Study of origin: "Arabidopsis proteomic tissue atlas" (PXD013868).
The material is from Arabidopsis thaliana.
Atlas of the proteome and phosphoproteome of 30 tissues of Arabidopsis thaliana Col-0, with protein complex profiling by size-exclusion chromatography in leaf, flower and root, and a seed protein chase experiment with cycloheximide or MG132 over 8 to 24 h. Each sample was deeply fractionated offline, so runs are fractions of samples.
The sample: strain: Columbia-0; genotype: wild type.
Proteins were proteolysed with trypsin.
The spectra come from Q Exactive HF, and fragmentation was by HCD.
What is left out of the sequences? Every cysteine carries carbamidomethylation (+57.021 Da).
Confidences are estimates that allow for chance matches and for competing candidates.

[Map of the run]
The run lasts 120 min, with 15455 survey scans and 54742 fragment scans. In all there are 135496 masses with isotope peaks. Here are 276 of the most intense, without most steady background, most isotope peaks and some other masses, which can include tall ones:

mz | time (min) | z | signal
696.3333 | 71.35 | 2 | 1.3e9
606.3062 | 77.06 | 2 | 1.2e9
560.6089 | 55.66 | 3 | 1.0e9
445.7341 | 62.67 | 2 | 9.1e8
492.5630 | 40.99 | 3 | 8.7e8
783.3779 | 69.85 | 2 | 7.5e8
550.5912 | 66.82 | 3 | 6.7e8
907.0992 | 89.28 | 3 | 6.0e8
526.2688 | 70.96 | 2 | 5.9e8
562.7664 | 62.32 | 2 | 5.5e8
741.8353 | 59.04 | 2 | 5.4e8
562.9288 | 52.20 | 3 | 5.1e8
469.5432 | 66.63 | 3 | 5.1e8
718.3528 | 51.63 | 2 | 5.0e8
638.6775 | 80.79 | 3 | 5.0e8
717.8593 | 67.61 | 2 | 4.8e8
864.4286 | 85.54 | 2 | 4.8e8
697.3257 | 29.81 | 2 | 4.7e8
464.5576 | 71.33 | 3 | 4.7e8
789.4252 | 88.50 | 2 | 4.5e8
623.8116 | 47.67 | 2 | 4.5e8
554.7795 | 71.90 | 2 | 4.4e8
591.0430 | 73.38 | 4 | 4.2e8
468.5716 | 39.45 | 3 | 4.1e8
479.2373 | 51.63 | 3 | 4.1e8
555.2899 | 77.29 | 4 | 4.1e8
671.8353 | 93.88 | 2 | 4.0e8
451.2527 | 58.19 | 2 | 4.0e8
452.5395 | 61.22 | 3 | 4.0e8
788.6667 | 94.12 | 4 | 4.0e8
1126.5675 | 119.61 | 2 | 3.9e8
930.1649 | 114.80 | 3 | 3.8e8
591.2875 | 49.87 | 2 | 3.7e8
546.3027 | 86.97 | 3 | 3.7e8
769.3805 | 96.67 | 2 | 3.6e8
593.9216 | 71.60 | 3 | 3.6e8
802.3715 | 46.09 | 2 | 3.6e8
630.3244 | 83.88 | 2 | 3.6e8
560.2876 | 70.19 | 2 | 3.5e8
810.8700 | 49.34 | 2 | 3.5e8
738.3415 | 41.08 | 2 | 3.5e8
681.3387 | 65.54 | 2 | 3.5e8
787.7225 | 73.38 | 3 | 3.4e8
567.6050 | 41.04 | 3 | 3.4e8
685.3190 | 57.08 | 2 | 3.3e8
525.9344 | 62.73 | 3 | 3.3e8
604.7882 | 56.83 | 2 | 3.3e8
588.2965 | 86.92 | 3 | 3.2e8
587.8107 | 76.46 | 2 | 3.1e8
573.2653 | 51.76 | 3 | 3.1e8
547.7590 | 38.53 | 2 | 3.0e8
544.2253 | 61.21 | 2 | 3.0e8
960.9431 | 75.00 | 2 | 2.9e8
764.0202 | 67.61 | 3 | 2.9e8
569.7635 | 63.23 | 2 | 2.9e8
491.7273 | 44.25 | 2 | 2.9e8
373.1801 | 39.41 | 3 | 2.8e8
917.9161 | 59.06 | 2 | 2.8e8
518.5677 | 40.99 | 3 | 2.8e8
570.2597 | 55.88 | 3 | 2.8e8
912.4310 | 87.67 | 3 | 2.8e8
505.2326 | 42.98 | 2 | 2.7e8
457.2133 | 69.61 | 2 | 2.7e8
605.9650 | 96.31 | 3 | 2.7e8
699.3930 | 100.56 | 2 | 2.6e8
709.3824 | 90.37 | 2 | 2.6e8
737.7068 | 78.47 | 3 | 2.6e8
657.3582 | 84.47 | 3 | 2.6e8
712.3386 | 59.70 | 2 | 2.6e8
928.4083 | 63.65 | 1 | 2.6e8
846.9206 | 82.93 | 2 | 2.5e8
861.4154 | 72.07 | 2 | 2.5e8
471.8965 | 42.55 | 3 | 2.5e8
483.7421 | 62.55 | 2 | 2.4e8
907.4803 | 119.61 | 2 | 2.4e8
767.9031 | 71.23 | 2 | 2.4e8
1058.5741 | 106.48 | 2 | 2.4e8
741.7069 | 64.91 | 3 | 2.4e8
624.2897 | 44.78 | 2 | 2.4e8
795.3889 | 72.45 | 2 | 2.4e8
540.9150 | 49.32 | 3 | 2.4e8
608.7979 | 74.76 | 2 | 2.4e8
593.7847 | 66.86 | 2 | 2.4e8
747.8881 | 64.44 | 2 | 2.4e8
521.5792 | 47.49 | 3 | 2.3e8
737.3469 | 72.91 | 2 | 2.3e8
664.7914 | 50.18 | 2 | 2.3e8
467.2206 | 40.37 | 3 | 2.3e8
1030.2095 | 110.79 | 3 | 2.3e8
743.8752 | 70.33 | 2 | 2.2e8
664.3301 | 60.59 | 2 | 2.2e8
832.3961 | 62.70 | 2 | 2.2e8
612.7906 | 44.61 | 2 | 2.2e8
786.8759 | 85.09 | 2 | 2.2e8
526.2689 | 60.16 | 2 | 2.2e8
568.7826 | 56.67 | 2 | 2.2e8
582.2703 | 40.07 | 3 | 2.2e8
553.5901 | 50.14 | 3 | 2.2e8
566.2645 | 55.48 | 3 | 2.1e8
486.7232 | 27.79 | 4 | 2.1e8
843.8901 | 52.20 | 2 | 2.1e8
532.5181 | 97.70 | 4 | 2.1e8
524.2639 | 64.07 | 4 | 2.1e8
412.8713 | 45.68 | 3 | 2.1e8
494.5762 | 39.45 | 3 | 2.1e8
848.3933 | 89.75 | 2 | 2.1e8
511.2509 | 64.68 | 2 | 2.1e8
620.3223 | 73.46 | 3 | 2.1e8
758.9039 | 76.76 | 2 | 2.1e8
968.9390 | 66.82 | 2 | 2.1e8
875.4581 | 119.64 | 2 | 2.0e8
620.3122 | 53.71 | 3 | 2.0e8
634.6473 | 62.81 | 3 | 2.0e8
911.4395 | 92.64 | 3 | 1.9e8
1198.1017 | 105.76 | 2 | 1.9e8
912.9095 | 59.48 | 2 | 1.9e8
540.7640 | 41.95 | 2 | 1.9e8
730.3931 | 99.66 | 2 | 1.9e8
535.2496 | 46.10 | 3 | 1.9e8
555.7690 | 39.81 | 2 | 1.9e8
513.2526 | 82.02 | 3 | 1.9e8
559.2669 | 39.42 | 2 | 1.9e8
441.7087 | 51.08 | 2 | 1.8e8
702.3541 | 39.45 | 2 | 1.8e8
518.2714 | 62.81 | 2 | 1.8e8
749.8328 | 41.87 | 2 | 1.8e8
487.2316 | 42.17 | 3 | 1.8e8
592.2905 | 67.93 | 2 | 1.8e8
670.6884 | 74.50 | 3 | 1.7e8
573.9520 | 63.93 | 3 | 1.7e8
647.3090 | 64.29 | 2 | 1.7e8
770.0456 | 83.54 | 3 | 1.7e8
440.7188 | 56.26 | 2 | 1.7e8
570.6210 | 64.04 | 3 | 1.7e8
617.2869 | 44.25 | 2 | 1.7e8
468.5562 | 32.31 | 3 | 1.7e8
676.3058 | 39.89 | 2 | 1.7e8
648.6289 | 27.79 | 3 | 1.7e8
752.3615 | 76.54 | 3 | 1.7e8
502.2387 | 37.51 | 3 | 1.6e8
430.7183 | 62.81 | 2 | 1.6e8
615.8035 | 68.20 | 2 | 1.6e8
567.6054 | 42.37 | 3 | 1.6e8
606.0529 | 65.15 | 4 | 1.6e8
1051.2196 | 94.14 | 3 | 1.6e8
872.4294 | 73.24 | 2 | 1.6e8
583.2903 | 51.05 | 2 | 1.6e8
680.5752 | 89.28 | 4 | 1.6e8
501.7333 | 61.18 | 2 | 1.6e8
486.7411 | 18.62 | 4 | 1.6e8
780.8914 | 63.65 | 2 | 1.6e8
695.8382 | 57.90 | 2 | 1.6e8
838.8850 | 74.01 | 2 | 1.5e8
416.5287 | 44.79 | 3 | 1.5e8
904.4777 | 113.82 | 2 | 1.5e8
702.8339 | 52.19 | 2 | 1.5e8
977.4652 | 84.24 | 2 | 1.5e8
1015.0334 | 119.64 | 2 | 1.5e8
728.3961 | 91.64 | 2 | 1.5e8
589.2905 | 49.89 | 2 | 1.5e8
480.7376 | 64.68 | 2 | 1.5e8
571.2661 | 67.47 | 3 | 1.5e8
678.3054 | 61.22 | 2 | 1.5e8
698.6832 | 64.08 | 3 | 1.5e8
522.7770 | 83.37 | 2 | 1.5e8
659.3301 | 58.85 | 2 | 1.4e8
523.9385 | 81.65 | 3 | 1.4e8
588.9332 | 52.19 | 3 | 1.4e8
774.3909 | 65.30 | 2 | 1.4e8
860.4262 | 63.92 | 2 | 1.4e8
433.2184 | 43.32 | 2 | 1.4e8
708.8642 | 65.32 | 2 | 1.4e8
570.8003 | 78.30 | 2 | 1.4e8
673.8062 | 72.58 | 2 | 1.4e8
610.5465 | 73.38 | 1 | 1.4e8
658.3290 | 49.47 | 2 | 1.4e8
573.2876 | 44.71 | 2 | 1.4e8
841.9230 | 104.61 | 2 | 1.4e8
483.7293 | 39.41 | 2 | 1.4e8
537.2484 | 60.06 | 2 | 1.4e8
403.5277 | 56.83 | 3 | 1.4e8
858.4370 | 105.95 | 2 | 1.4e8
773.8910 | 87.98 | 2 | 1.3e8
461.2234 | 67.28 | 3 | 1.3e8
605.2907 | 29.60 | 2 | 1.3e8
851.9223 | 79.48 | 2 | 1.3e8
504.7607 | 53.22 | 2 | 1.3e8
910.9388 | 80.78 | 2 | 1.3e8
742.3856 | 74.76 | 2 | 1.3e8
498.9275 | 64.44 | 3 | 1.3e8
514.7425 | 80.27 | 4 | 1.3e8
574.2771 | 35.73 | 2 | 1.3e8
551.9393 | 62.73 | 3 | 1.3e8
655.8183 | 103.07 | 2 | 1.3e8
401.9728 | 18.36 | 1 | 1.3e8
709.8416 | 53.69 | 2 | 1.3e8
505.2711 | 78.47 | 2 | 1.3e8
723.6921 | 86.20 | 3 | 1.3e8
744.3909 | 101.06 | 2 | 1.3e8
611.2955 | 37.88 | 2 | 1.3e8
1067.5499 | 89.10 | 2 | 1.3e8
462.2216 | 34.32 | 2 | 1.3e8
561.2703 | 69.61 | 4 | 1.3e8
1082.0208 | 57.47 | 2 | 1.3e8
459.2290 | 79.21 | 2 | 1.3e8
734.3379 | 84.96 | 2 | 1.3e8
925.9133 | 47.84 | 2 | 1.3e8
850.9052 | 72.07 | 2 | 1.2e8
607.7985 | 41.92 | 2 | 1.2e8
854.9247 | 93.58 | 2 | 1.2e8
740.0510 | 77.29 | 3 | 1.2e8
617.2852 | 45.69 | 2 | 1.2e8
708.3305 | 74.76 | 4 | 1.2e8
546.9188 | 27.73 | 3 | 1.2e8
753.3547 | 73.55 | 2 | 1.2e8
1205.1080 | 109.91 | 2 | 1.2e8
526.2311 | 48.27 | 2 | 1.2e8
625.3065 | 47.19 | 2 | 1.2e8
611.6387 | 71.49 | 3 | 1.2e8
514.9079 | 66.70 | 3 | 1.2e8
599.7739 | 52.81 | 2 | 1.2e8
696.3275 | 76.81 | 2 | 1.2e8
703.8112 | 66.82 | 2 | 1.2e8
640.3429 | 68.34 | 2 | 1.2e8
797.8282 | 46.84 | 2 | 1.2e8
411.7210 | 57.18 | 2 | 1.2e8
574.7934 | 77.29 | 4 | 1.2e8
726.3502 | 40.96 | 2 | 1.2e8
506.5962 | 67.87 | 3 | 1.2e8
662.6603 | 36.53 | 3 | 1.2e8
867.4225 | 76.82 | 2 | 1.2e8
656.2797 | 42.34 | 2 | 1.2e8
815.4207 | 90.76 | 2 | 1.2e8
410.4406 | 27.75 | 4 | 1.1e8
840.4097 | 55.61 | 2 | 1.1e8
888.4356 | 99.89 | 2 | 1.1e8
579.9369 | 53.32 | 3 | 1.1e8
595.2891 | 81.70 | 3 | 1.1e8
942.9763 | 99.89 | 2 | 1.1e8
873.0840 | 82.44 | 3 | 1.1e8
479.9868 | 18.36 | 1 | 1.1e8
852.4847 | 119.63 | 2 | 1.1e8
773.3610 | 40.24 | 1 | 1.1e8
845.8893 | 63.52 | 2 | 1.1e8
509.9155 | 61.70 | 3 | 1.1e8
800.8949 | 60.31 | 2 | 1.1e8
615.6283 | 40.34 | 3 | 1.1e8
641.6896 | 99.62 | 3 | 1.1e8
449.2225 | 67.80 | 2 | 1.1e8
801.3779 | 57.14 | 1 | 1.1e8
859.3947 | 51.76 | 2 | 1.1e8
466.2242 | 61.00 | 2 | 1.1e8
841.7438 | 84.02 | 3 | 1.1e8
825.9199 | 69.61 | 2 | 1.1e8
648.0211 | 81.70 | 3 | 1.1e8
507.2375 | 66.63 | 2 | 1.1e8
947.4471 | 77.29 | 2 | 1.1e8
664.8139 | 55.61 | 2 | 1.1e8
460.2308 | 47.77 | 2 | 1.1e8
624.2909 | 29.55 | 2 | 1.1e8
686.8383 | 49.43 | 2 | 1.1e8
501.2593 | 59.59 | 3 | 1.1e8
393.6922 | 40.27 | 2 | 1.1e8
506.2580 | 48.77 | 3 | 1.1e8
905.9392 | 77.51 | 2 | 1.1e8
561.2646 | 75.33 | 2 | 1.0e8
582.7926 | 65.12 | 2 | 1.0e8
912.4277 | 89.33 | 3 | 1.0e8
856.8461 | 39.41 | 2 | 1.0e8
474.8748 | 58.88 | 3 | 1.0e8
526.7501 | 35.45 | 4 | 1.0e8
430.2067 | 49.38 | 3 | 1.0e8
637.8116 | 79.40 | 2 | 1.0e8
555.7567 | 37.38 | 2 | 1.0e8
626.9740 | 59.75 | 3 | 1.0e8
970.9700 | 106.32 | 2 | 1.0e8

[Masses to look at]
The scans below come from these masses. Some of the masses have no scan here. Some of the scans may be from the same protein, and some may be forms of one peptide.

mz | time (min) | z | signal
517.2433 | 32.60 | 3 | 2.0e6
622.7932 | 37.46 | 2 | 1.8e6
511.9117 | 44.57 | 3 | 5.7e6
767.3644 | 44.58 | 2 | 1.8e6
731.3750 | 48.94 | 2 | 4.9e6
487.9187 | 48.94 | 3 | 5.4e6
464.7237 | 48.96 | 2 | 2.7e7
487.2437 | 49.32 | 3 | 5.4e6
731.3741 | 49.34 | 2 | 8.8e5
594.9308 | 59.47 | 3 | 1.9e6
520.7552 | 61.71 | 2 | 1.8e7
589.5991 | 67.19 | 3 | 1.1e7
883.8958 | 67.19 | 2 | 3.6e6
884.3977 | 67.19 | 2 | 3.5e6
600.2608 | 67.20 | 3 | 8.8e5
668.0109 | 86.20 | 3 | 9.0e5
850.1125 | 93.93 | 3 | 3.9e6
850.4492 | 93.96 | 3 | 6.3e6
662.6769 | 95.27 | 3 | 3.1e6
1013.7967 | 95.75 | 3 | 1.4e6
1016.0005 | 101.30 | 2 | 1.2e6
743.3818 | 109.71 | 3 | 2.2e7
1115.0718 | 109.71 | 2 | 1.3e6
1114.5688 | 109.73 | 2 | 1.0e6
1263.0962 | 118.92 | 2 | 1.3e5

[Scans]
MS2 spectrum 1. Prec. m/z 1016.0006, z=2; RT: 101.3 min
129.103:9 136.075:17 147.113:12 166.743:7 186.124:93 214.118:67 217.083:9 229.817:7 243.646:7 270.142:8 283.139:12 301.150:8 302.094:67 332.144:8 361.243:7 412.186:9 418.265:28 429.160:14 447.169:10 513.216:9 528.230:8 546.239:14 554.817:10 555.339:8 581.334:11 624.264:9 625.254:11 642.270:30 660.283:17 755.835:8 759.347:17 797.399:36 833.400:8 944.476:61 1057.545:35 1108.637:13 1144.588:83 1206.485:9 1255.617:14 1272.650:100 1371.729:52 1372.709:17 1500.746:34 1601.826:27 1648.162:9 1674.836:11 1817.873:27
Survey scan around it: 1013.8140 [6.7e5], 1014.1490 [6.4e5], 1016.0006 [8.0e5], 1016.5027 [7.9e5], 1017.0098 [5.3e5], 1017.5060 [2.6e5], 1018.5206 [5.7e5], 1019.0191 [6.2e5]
Peptide: NVSETEVQSLFSEYGTIK, confident
Peak identities: 1272.650 y11; 186.124 a2; 1144.588 y10; 214.118 b2; 944.476 y8; 1371.729 y12; 797.399 y7; 1057.545 y9; 1500.746 y13; 642.270 b6-H2O; 418.265 y4; 1817.873 y16; 1601.826 y14; 136.075 Imm-Y; 660.283 b6; 759.347 b7; 1255.617 y11-NH3; 147.113 y1; 283.139 b3-H2O; 581.334 y5; 447.169 internal SETE; 217.083 internal SE; 412.186 b4-H2O; 129.103 y1-H2O; 301.150 b3; 361.243 y3

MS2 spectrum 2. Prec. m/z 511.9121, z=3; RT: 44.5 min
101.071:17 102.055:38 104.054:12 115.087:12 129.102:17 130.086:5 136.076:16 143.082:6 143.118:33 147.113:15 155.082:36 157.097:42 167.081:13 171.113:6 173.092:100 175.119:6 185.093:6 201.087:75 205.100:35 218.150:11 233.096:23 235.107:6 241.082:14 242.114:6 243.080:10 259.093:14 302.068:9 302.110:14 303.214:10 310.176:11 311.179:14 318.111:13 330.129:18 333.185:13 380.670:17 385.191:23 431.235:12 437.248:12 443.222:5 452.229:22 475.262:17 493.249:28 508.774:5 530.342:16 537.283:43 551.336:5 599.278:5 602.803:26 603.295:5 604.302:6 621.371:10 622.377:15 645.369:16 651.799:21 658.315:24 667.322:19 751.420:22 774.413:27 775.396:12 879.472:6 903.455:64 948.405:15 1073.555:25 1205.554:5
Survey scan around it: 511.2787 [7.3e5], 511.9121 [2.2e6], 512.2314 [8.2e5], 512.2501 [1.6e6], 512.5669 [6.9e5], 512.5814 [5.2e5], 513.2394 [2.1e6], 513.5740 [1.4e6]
Peptide: AEEMGIEEDNIRK, confident
Peak identities: 173.092 a2; 201.087 b2; 903.455 y7; 537.283 y9^2; 102.055 Imm-E; 143.118 internal GI-CO; 774.413 y6; 602.803 y10^2; 1073.555 y9; 658.315 y11-H2O^2; 452.229 y7^2; 667.322 y11^2; 330.129 b3; 129.102 y1-H2O; 530.342 y4; 645.369 y5; 147.113 y1; 259.093 internal EE; 241.082 internal EE-H2O; 318.111 internal EMG; 104.054 Imm-M; 303.214 y2; 171.113 internal GI; 130.086 y1-NH3; 443.222 y7-H2O^2; 508.774 y8^2

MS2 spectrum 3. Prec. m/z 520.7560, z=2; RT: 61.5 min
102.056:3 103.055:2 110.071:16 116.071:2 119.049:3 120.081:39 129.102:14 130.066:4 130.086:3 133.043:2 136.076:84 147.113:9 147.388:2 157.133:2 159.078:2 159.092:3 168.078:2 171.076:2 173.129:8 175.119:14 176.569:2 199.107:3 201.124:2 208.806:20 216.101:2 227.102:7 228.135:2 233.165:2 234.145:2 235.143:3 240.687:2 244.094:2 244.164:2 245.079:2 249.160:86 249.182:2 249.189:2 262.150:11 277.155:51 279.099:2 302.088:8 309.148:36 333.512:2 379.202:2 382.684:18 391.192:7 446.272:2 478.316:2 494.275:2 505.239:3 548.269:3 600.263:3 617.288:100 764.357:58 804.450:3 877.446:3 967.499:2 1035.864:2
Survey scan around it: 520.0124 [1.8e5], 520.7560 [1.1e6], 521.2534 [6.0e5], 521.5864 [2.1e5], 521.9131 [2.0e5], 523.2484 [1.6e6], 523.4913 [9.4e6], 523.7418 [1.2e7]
Peptide: YLFPEESR, confident
Peak identities: 617.288 y5; 249.160 a2; 136.076 Imm-Y; 764.357 y6; 277.155 b2; 120.081 Imm-F; 309.148 y5^2; 382.684 y6^2; 175.119 y1; 262.150 y2; 227.102 internal PE; 391.192 y3; 600.263 y5-NH3; 102.056 Imm-E; 877.446 y7; 199.107 internal PE-CO

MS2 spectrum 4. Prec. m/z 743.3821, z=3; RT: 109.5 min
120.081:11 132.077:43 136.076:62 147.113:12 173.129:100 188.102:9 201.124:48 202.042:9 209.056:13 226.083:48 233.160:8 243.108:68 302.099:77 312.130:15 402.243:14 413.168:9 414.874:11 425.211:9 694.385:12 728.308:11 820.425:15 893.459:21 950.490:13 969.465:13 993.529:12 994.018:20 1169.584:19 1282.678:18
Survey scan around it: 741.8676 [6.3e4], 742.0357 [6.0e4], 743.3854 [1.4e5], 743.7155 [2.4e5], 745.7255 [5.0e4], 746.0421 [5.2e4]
Peptide: NQSLFDQLLSLDHESVINR, probable
Peak identities: 243.108 b2; 226.083 b2-NH3; 893.459 y15^2; 1169.584 y10; 1282.678 y11; 312.130 b3-H2O; 402.243 y3; 969.465 y8; 993.529 y17^2; 120.081 Imm-F; 425.211 b4-H2O

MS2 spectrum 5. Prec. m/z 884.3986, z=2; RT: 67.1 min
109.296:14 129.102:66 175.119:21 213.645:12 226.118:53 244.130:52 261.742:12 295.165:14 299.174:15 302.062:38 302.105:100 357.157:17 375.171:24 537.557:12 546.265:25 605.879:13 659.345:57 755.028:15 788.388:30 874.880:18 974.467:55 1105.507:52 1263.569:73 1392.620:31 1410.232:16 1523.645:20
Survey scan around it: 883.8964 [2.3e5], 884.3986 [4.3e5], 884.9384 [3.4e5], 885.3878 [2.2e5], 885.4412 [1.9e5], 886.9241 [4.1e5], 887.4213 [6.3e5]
Peptide: DKMEGTMWELQQDR isolated at M+1, confident
Peak identities: 1263.569 y10; 659.345 y5; 974.467 y7; 226.118 b2-H2O; 244.130 b2; 1105.507 y8; 1392.620 y11; 788.388 y6; 546.265 y4; 375.171 b3; 175.119 y1; 1523.645 y12; 874.880 parent-H2O^2; 357.157 b3-H2O

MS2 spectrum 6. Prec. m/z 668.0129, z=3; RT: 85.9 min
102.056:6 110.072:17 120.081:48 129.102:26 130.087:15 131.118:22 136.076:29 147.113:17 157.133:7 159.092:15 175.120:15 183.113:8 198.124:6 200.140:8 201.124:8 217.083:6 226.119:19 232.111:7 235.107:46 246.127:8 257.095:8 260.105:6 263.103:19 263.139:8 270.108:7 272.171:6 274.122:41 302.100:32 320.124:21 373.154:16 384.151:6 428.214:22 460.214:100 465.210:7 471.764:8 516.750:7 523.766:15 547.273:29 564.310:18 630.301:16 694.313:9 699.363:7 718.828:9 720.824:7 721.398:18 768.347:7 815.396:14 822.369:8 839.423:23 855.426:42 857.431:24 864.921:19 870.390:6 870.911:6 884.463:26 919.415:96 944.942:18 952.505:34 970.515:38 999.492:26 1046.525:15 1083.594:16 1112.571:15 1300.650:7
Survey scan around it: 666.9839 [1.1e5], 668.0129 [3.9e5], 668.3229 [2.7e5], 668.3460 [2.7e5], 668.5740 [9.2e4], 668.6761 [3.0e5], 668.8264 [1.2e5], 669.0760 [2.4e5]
Peptide: WVLHYASLLPQM(ox)PESSK, probable
Peak identities: 460.214 y8^2; 919.415 y8; 855.426 y8-CH4SO; 970.515 b8; 952.505 b8-H2O; 136.076 Imm-Y; 547.273 y5; 129.102 y1-H2O; 857.431 b7; 839.423 b7-H2O; 428.214 y8-CH4SO^2; 147.113 y1; 110.072 Imm-H; 1083.594 b9; 373.154 internal PQM(ox); 130.087 y1-NH3; 159.092 Imm-W; 694.313 y6; 822.369 y7; 699.363 b5; 516.750 y9^2; 102.056 Imm-E

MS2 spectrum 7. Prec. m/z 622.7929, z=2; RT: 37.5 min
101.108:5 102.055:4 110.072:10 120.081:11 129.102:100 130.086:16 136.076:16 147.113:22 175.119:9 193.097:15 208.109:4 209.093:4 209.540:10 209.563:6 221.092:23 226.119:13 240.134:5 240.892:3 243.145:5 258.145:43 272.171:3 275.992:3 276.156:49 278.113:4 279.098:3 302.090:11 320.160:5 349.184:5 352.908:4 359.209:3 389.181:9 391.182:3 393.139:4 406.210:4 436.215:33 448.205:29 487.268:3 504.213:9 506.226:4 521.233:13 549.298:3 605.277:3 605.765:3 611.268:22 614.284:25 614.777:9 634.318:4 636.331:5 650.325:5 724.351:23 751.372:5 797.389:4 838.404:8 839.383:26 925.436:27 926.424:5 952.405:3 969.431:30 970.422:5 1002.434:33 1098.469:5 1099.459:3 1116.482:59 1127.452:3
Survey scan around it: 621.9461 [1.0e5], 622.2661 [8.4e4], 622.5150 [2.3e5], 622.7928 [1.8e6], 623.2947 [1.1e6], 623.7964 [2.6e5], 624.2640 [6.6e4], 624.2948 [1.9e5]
Peptide: KNYDLYGDEK, confident
Peak identities: 129.102 y1-H2O; 1116.482 y9; 276.156 y2; 258.145 y2-H2O; 1002.434 y8; 969.431 b8; 448.205 y4; 839.383 y7; 614.284 parent-NH3^2; 221.092 internal YG; 724.351 y6; 611.268 y5; 147.113 y1; 136.076 Imm-Y; 130.086 y1-NH3; 193.097 internal YG-CO; 521.233 b4; 226.119 b2-NH3; 389.181 b3-NH3; 504.213 b4-NH3; 1098.469 b9; 101.108 a1; 243.145 b2; 797.389 b6; 278.113 internal NY; 102.055 Imm-E; 506.226 internal NYDL; 393.139 internal NYD; 406.210 b3; 634.318 b5; 952.405 b8-NH3; 391.182 y3; 1099.459 y9-NH3; 279.098 internal YD
Likely co-fragmented peptide: ESM(ox)EHPRPYSESDSSDSLSSSR, 4+, precursor 622.26. Ions: 175.119 y1; 349.184 y3; 436.215 y4; 549.298 y5; 636.331 y6

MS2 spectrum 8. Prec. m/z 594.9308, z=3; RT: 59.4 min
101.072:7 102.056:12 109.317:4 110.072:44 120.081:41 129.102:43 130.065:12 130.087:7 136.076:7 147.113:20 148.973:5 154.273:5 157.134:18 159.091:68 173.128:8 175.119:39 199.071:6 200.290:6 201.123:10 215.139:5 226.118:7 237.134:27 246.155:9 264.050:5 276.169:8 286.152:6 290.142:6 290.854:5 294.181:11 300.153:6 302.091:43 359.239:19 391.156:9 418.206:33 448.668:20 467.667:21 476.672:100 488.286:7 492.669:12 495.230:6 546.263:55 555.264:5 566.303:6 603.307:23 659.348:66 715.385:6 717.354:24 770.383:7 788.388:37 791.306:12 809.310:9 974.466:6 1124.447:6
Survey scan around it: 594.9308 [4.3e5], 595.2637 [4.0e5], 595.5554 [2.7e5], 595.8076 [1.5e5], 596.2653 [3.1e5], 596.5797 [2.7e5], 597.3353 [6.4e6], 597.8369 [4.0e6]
Peptide: DKM(ox)EGTMWELQQDR, likely or DKMEGTM(ox)WELQQDR, unlikely
Peak identities, assuming the first: 159.091 Imm-W; 659.348 y5; 546.263 y4; 175.119 y1; 788.388 y6; 418.206 y3; 102.056 Imm-E; 791.306 b7-H2O; 809.310 b7; 226.118 b2-H2O; 770.383 y6-H2O; 101.072 Imm-Q; 974.466 y7; 1124.447 b9; 290.142 y2

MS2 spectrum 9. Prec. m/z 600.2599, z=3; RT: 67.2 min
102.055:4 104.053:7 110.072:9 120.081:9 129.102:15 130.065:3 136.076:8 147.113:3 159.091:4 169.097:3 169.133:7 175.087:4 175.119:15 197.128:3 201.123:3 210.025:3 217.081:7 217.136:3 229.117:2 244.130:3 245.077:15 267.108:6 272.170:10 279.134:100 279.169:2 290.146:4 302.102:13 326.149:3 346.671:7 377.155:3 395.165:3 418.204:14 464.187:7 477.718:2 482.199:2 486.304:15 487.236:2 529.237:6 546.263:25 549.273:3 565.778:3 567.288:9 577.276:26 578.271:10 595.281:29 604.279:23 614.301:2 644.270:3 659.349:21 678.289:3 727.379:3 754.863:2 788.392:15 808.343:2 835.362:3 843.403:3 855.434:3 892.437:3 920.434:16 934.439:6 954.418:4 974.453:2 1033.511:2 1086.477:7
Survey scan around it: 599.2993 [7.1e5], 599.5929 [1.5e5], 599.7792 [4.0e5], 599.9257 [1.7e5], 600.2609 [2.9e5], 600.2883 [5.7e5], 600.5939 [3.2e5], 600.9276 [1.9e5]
Peptide: DKM(ox)EGTM(ox)WELQQDR, confident
Peak identities: 546.263 y4; 659.349 y5; 175.119 y1; 788.392 y6; 418.204 y3; 104.053 Imm-M; 529.237 y4-NH3; 102.055 Imm-E; 159.091 Imm-W; 290.146 y2; 244.130 b2
Likely co-fragmented peptide: HEQSIPPMPY, 2+, precursor 599.78. Ions: 267.108 b2; 279.134 y2; 395.165 b3; 482.199 b4; 595.281 b5; 604.279 y5; 920.434 b8

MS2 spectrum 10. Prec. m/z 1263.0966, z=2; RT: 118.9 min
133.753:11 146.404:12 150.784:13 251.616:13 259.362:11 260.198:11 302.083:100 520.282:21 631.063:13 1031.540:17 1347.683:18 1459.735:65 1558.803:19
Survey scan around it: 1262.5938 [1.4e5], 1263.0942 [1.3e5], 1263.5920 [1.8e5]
Peptide: GM(ox)CSCLIQVLDEASPVEVMELK isolated at M+1, possible
Peak identities: 1459.735 y13; 520.282 y4; 1558.803 y14; 1031.540 y9; 260.198 y2

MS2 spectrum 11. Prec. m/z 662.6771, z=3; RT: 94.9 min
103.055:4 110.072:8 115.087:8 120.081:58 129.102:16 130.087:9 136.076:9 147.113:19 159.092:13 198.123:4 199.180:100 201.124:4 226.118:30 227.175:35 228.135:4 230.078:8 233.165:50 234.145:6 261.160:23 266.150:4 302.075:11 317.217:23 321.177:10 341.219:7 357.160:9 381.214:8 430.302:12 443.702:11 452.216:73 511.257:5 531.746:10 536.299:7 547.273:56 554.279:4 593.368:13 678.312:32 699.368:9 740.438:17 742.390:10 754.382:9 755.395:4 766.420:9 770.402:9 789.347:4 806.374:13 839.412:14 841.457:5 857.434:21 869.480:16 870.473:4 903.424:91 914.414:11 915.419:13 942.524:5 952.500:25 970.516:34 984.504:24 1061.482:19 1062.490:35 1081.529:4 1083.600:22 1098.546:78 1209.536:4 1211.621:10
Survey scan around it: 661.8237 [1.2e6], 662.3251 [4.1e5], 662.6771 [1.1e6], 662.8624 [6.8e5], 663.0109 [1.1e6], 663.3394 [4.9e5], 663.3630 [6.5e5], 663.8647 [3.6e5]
Compared with scan 6, the neutral mass is about 16.01 Da lighter. Shared peaks include scan 6's b5, b7, b8, b9, y1 and y5. Shifted by that mass, divided by the ion's charge: that scan's y6 to 678.312, y7 to 806.374, y8 to 903.424, y8^2 to 452.216.
Peptide: WVLHYASLLPQMPESSK, confident
Peak identities: 199.180 internal LL-CO; 903.424 y8; 452.216 y8^2; 547.273 y5; 227.175 internal LL; 970.516 b8; 678.312 y6; 226.118 internal PQ; 952.500 b8-H2O; 1083.600 b9; 857.434 b7; 147.113 y1; 129.102 y1-H2O; 839.412 b7-H2O; 159.092 Imm-W; 806.374 y7; 443.702 y8-NH3^2; 321.177 y3; 357.160 internal PQM; 770.402 b6; 699.368 b5; 136.076 Imm-Y; 130.087 y1-NH3; 110.072 Imm-H; 536.299 b4; 234.145 y2; 942.524 a8; 201.124 internal SL; 198.123 internal PQ-CO; 789.347 y7-NH3

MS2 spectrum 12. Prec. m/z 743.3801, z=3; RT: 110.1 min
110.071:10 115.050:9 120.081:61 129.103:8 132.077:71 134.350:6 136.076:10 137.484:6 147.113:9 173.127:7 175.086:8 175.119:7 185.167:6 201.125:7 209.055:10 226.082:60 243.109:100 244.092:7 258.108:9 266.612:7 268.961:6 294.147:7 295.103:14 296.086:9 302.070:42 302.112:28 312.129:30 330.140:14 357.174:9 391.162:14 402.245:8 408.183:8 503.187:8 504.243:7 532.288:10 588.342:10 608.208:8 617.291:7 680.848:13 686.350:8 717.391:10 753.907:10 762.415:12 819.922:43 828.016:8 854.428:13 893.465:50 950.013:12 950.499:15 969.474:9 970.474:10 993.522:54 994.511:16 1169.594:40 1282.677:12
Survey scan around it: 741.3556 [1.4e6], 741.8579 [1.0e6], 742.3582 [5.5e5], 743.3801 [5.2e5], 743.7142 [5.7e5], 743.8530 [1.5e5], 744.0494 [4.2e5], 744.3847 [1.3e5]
The same precursor as scan 4. Recurring here: that scan's b2, y3, y8, y10, y11, y15^2 and y17^2.
Peptide: NQSLFDQLLSLDHESVINR, confident
Peak identities: 243.109 b2; 120.081 Imm-F; 226.082 b2-NH3; 993.522 y17^2; 893.465 y15^2; 819.922 y14^2; 1169.594 y10; 312.129 b3-H2O; 391.162 internal FDQ; 330.140 b3; 762.415 y13^2; 1282.677 y11; 950.013 y16^2; 970.474 y8 isotope; 110.071 Imm-H; 588.342 y5; 717.391 y6; 753.907 y13-NH3^2; 969.474 y8; 402.245 y3; 173.127 internal SL-CO; 244.092 internal DQ; 201.125 internal SL; 175.119 y1; 504.243 internal LFDQ

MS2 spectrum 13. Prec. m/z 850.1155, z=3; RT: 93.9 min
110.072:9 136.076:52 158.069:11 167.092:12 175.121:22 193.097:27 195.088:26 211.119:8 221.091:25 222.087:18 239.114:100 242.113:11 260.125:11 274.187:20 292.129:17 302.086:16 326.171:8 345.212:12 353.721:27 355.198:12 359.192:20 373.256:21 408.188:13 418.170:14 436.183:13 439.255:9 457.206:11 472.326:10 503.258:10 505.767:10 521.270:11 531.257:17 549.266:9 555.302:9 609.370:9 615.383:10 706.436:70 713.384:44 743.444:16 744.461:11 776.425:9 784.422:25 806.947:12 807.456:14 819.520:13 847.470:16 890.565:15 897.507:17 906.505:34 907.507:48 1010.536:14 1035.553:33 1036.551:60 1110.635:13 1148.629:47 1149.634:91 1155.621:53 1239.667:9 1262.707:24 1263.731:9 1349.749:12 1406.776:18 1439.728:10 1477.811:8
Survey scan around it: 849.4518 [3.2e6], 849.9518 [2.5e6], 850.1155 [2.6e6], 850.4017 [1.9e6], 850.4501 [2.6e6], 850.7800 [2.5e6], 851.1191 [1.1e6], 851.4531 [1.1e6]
Peptide: THPDLLVAYVAEDNLLAPEKPDK, probable
Peak identities: 239.114 b2; 1155.621 y21^2; 136.076 Imm-Y; 713.384 y6; 784.422 y7; 359.192 y3; 897.507 y8; 847.470 b8; 1010.536 b9; 355.198 internal PEK; 505.767 b9^2; 1439.728 y13; 439.255 internal PDLL; 555.302 b10^2; 110.072 Imm-H; 1239.667 y11; 776.425 b7; 326.171 internal PDL; 211.119 a2
Likely co-fragmented peptide: GYAGSILEYQELVVR, 2+, precursor 848.95. Ions: 175.121 y1; 221.091 b2; 274.187 y2; 292.129 b3; 373.256 y3; 436.183 b5; 549.266 b6; 615.383 y5; 743.444 y6; 906.505 y7; 1035.553 y8; 1148.629 y9

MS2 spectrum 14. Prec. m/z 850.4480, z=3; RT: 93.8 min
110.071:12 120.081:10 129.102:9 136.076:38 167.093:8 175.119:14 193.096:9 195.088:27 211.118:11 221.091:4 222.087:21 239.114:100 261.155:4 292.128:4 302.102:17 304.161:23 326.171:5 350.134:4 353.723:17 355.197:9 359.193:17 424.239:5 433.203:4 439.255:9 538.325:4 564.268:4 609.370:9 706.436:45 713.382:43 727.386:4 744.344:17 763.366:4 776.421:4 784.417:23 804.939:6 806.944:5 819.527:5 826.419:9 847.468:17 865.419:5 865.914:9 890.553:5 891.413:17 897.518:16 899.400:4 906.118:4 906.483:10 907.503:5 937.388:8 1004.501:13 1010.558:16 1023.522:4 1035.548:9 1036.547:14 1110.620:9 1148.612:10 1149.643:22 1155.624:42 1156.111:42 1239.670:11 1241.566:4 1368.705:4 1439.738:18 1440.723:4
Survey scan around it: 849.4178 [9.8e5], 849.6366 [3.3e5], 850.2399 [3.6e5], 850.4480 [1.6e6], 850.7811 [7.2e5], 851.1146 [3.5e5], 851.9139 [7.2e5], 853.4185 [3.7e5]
Peptide: THPDLLVAYVAEDNLLAPEKPDK isolated at M+1, confident
Peak identities: 239.114 b2; 713.382 y6; 1155.624 y21^2; 136.076 Imm-Y; 784.417 y7; 1439.738 y13; 359.193 y3; 847.468 b8; 897.518 y8; 110.071 Imm-H; 211.118 a2; 1239.670 y11; 129.102 y1-H2O; 439.255 internal PDLL; 826.419 b15^2; 355.197 internal PEK; 424.239 b8^2; 326.171 internal PDL; 776.421 b7; 1368.705 y12; 564.268 b5; 538.325 internal PDLLV

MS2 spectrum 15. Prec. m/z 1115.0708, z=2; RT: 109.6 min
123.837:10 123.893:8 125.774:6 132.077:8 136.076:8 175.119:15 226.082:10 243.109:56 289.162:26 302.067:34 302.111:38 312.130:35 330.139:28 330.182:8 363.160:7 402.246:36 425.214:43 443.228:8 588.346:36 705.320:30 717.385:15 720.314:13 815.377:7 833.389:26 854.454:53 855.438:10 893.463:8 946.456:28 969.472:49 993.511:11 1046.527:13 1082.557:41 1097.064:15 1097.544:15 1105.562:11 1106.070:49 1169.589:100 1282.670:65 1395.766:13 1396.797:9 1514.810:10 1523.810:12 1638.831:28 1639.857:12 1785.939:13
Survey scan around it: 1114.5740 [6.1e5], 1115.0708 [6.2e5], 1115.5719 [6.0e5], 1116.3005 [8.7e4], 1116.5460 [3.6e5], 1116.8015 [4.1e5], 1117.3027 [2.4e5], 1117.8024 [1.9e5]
Peptide: NQSLFDQLLSLDHESVINR isolated at M+1, confident
Peak identities: 1169.589 y10; 1282.670 y11; 243.109 b2; 854.454 y7; 969.472 y8; 1106.070 parent-NH3^2; 425.214 b4-H2O; 1082.557 y9; 588.346 y5; 402.246 y3; 312.130 b3-H2O; 705.320 b6; 1638.831 y14; 330.139 b3; 946.456 b8; 833.389 b7; 289.162 y2; 717.385 y6; 175.119 y1; 1785.939 y15; 1395.766 y12; 1523.810 y13; 993.511 y17^2; 1105.562 parent-H2O^2; 226.082 b2-NH3; 893.463 y15^2; 443.228 b4; 815.377 b7-H2O

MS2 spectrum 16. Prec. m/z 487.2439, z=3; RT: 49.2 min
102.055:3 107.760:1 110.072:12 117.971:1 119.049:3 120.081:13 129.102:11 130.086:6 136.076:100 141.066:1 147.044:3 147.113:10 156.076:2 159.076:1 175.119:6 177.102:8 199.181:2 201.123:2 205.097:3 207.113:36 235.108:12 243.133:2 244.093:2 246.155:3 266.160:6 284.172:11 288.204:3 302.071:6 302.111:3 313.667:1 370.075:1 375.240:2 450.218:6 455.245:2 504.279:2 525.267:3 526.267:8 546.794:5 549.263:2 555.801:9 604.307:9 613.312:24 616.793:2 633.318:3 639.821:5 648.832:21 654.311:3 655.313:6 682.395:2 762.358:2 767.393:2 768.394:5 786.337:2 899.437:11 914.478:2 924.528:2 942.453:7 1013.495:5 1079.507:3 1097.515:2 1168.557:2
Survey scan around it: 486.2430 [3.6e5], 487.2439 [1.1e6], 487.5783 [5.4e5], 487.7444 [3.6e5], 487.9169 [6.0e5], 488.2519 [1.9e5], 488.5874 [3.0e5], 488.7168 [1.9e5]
Peptide: YADGELERLEHK, confident
Peak identities: 136.076 Imm-Y; 207.113 y3^2; 613.312 y10^2; 648.832 y11^2; 110.072 Imm-H; 235.108 b2; 129.102 y1-H2O; 284.172 y2; 147.113 y1; 555.801 y9^2; 604.307 y10-H2O^2; 130.086 y1-NH3; 266.160 y2-H2O; 639.821 y11-H2O^2; 546.794 y9-H2O^2; 102.055 Imm-E; 243.133 internal EL; 924.528 y7; 244.093 internal ADG; 682.395 y5

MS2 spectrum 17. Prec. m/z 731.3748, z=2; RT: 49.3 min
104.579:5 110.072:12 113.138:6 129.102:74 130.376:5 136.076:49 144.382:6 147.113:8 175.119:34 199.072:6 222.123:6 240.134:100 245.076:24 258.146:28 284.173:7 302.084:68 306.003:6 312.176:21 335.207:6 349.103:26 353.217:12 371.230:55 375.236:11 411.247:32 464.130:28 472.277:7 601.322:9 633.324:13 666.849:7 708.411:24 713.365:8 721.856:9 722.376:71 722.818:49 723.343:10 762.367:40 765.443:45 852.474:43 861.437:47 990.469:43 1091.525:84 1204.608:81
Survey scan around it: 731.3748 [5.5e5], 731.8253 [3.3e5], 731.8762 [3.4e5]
Peptide: EKLTEVEEESIR, confident
Peak identities: 240.134 b2-H2O; 1091.525 y9; 1204.608 y10; 722.376 parent-H2O^2; 371.230 b3; 861.437 y7; 990.469 y8; 762.367 y6; 175.119 y1; 258.146 b2; 633.324 y5; 353.217 b3-H2O; 375.236 y3; 601.322 b5; 666.849 y11^2; 472.277 b4

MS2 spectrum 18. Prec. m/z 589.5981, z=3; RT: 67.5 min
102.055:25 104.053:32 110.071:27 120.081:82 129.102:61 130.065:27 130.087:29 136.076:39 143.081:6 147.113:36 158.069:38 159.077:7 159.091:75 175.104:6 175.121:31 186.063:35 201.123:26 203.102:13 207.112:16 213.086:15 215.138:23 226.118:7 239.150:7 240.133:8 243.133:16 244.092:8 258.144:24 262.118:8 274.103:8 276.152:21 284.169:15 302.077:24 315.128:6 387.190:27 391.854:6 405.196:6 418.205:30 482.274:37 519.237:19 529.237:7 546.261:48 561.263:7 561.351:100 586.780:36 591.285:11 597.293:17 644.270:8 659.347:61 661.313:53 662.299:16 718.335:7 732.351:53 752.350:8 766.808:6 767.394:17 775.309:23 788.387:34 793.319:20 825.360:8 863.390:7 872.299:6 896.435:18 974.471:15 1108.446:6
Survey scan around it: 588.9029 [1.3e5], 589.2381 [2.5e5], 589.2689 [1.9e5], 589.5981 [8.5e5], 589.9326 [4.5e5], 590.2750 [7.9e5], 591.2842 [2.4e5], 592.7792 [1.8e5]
Relative to scan 9, the neutral mass is about 31.99 Da lighter. Shared peaks include scan 9's y1, y3, y4, y5 and y6.
Peptide: DKMEGTMWELQQDR, probable
Peak identities: 159.091 Imm-W; 659.347 y5; 546.261 y4; 788.387 y6; 104.053 Imm-M; 175.121 y1; 418.205 y3; 102.055 Imm-E; 775.309 b7-H2O; 793.319 b7; 974.471 y7; 644.270 b6-H2O; 244.092 b4-NH3^2; 226.118 b2-H2O; 529.237 y4-NH3; 1108.446 b9

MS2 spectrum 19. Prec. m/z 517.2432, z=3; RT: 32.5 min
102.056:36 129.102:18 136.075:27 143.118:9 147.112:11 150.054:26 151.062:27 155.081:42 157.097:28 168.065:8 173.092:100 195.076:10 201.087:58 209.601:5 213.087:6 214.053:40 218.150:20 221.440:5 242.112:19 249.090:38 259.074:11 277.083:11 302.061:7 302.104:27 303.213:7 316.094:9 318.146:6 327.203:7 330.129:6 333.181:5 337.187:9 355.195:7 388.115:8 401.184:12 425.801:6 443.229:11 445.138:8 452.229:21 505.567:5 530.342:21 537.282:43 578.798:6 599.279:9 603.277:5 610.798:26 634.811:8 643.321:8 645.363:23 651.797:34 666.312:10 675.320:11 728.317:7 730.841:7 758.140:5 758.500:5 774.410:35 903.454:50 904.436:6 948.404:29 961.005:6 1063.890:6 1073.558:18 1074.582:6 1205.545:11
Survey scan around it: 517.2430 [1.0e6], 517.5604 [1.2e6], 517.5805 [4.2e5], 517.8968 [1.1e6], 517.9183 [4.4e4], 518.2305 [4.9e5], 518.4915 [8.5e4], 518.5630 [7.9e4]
Compared with scan 2, this peptide measures about 15.99 Da heavier. The peaks in common include that scan's y2, y4, y5, y6, y7, y7^2, y9 and y9^2. Moved by the same mass, divided by the ion's charge: that scan's y10^2 to 610.798, y11^2 to 675.320.
Peptide: AEEM(ox)GIEEDNIRK, confident
Peak identities: 173.092 a2; 201.087 b2; 903.454 y7; 537.282 y9^2; 102.056 Imm-E; 774.410 y6; 610.798 y10^2; 645.363 y5; 452.229 y7^2; 530.342 y4; 129.102 y1-H2O; 1073.558 y9; 259.074 internal EM(ox)-H2O; 443.229 y7-H2O^2; 675.320 y11^2; 147.112 y1; 277.083 internal EM(ox); 666.312 y11-H2O^2; 643.321 y11-CH4SO^2; 303.213 y2; 730.841 y12-H2O^2; 318.146 internal M(ox)GI; 578.798 y10-CH4SO^2; 330.129 b3
Likely co-fragmented peptide: TM(ox)PGSLGYEEHDAK, 3+, precursor 517.56. Ions: 218.150 y2; 249.090 b2; 599.279 y5; 603.277 b6; 728.317 y6; 948.404 y8; 1205.545 y11

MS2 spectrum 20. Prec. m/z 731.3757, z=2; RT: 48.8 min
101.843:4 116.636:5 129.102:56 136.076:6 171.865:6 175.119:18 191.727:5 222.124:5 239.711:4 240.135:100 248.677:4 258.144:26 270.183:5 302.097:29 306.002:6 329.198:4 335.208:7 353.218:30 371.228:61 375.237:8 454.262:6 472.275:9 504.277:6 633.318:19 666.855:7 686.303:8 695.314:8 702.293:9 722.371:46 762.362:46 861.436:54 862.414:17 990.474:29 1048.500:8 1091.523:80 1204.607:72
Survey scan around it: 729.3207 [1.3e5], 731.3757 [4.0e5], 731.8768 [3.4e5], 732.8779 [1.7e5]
Same precursor as scan 17. Shared peaks include that scan's y3, y5, y6, y7, y8, y9, y10 and y11^2.
Peptide: EKLTEVEEESIR, confident
Peak identities: 240.135 b2-H2O; 1091.523 y9; 1204.607 y10; 371.228 b3; 861.436 y7; 762.362 y6; 722.371 parent-H2O^2; 353.218 b3-H2O; 990.474 y8; 258.144 b2; 633.318 y5; 175.119 y1; 472.275 b4; 375.237 y3; 666.855 y11^2; 504.277 y4; 454.262 b4-H2O

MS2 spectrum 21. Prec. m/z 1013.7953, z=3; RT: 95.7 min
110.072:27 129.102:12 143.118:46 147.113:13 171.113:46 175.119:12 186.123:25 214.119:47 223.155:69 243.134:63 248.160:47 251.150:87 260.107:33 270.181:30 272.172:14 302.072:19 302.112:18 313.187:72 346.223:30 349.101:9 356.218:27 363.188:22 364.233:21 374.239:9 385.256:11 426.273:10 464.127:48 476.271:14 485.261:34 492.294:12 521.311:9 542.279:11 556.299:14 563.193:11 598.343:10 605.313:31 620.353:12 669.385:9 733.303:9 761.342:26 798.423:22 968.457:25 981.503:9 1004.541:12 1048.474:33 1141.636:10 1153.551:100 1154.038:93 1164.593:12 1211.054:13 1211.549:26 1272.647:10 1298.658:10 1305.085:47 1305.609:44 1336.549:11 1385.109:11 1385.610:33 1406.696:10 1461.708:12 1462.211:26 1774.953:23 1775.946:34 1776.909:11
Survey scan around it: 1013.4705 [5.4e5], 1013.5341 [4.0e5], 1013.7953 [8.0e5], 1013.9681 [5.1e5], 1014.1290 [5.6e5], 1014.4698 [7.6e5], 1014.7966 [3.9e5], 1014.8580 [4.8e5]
Peptide: AVVCGMDPICSESSSWMEAAEVEKLPR isolated at M+1, probable
Peak identities: 1153.551 y20^2; 313.187 y5-NH3^2; 464.127 internal CGMD; 1305.085 y23^2; 171.113 b2; 143.118 a2; 1048.474 y18^2; 1385.610 y24^2 isotope; 270.181 b3; 1211.549 y21^2 isotope; 968.457 y17^2; 272.172 y2; 1211.054 y21^2; 175.119 y1; 1385.109 y24^2; 385.256 y3; 1141.636 y10; 1272.647 y11; 349.101 internal CGM; 733.303 b7

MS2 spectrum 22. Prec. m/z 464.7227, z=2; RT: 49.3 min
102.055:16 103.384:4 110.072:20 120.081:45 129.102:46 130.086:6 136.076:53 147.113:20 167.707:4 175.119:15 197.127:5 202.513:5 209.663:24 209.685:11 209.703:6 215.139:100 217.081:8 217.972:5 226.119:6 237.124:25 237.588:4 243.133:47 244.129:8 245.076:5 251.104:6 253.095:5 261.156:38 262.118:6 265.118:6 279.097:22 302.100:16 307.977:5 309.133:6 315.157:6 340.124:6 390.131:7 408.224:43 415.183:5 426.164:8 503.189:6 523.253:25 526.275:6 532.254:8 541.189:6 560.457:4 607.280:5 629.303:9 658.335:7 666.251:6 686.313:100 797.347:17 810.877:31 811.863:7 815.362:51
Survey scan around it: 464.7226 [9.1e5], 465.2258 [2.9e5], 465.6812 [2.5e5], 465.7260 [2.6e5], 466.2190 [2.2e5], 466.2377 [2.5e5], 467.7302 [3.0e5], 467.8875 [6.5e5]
Peptide: IEYDFNK, confident
Peak identities: 215.139 a2; 686.313 y5; 136.076 Imm-Y; 815.362 y6; 243.133 b2; 129.102 y1-H2O; 120.081 Imm-F; 408.224 y3; 261.156 y2; 523.253 y4; 279.097 internal YD; 147.113 y1; 797.347 y6-H2O; 102.055 Imm-E; 426.164 internal YDF; 244.129 y2-NH3; 251.104 internal YD-CO; 262.118 internal FN; 130.086 y1-NH3

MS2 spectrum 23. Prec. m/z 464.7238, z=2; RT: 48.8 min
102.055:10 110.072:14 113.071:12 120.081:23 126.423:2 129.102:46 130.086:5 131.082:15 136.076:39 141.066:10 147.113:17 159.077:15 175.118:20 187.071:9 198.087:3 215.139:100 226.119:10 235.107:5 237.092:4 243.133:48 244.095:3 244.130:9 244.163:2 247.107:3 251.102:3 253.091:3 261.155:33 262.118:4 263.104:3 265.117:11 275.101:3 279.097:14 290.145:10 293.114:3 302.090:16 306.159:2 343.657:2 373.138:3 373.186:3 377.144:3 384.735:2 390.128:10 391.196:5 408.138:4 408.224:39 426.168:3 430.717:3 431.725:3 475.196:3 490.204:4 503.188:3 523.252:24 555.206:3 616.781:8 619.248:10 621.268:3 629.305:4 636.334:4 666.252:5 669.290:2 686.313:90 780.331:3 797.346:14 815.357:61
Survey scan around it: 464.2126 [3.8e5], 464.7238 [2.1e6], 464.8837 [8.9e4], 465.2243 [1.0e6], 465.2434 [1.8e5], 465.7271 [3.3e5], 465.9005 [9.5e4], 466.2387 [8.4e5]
The same precursor as scan 22. Shared peaks include scan 22's b2, y1, y2, y3, y4, y5 and y6.
Peptide: IEYDFNK, confident
Peak identities: 215.139 a2; 686.313 y5; 815.357 y6; 243.133 b2; 129.102 y1-H2O; 408.224 y3; 136.076 Imm-Y; 261.155 y2; 523.252 y4; 120.081 Imm-F; 147.113 y1; 797.346 y6-H2O; 279.097 internal YD; 265.117 internal EY-CO; 102.055 Imm-E; 390.128 internal EYD-H2O; 244.130 y2-NH3; 130.086 y1-NH3; 235.107 internal DF-CO; 391.196 y3-NH3; 408.138 internal EYD; 262.118 internal FN; 426.168 internal YDF; 275.101 internal EY-H2O; 555.206 internal EYDF; 251.102 internal YD-CO; 293.114 internal EY; 263.104 internal DF; 377.144 internal DFN; 669.290 y5-NH3; 343.657 y5^2

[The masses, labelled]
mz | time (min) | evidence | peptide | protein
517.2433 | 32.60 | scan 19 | AEEM(ox)GIEEDNIRK | non-specific serine/threonine protein kinase (A0A5S9X3M0)
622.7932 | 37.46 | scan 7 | KNYDLYGDEK | ERDJ3A
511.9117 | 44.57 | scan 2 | AEEMGIEEDNIRK | non-specific serine/threonine protein kinase (A0A5S9X3M0)
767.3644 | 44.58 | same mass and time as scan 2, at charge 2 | AEEMGIEEDNIRK | non-specific serine/threonine protein kinase (A0A5S9X3M0)
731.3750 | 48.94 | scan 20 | EKLTEVEEESIR | CLPF
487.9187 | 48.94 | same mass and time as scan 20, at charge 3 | EKLTEVEEESIR | CLPF
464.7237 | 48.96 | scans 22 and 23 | IEYDFNK | DHHA1 domain protein (F4HRG2)
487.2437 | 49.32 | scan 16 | YADGELERLEHK | BRN2 (or a close relative)
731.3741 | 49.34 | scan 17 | EKLTEVEEESIR | CLPF
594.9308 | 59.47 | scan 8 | DKM(ox)EGTMWELQQDR (site uncertain) | non-specific serine/threonine protein kinase (A0A5S9X3M0)
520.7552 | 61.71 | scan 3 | YLFPEESR | QS
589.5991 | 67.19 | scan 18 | DKMEGTMWELQQDR | non-specific serine/threonine protein kinase (A0A5S9X3M0)
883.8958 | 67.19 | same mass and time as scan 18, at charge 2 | DKMEGTMWELQQDR | non-specific serine/threonine protein kinase (A0A5S9X3M0)
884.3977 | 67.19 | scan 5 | DKMEGTMWELQQDR isolated at M+1 | non-specific serine/threonine protein kinase (A0A5S9X3M0)
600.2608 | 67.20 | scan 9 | DKM(ox)EGTM(ox)WELQQDR | non-specific serine/threonine protein kinase (A0A5S9X3M0)
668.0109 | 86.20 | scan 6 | WVLHYASLLPQM(ox)PESSK | QS
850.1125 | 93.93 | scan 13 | THPDLLVAYVAEDNLLAPEKPDK | CLPF
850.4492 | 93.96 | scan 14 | THPDLLVAYVAEDNLLAPEKPDK isolated at M+1 | CLPF
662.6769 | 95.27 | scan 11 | WVLHYASLLPQMPESSK | QS
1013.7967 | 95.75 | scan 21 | AVVCGMDPICSESSSWMEAAEVEKLPR isolated at M+1 | CLPF
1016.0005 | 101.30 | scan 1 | NVSETEVQSLFSEYGTIK | BRN2
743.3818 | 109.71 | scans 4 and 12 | NQSLFDQLLSLDHESVINR | DHHA1 domain protein (F4HRG2)
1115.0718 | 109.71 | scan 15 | NQSLFDQLLSLDHESVINR isolated at M+1 | DHHA1 domain protein (F4HRG2)
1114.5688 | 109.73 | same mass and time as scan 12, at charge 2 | NQSLFDQLLSLDHESVINR | DHHA1 domain protein (F4HRG2)
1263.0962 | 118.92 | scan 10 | GM(ox)CSCLIQVLDEASPVEVMELK isolated at M+1 (uncertain) | QS, if the peptide is right

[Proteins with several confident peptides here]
- Scans 1 and 16: 2 peptides of RNA-binding protein BRN2 (BRN2, Q8GZ26). These scans cover residues 90-101 and 110-127 of its 429 residues. 1 of the peptides could also come from a close relative.
- Scans 2, 5, 8, 9, 18 and 19: 2 peptides of non-specific serine/threonine protein kinase (C24_LOCUS9561, A0A5S9X3M0). These scans cover residues 202-214 and 557-570 of its 683 residues.
- Scans 3, 6 and 11: 2 peptides of Quinolinate synthase, chloroplastic (QS, Q9FGS4). These scans cover residues 107-123 and 255-262 of its 718 residues. Scan 10 may belong here too.
- Scans 4, 12, 15, 22 and 23: 2 peptides of DHHA1 domain protein (At1g53345, F4HRG2). These scans cover residues 177-202 of its 325 residues.
- Scans 13, 14, 17, 20 and 21: 3 peptides of Clp protease adapter protein ClpF, chloroplastic (CLPF, Q67Y99). These scans cover residues 124-135, 221-247 and 262-284 of its 330 residues.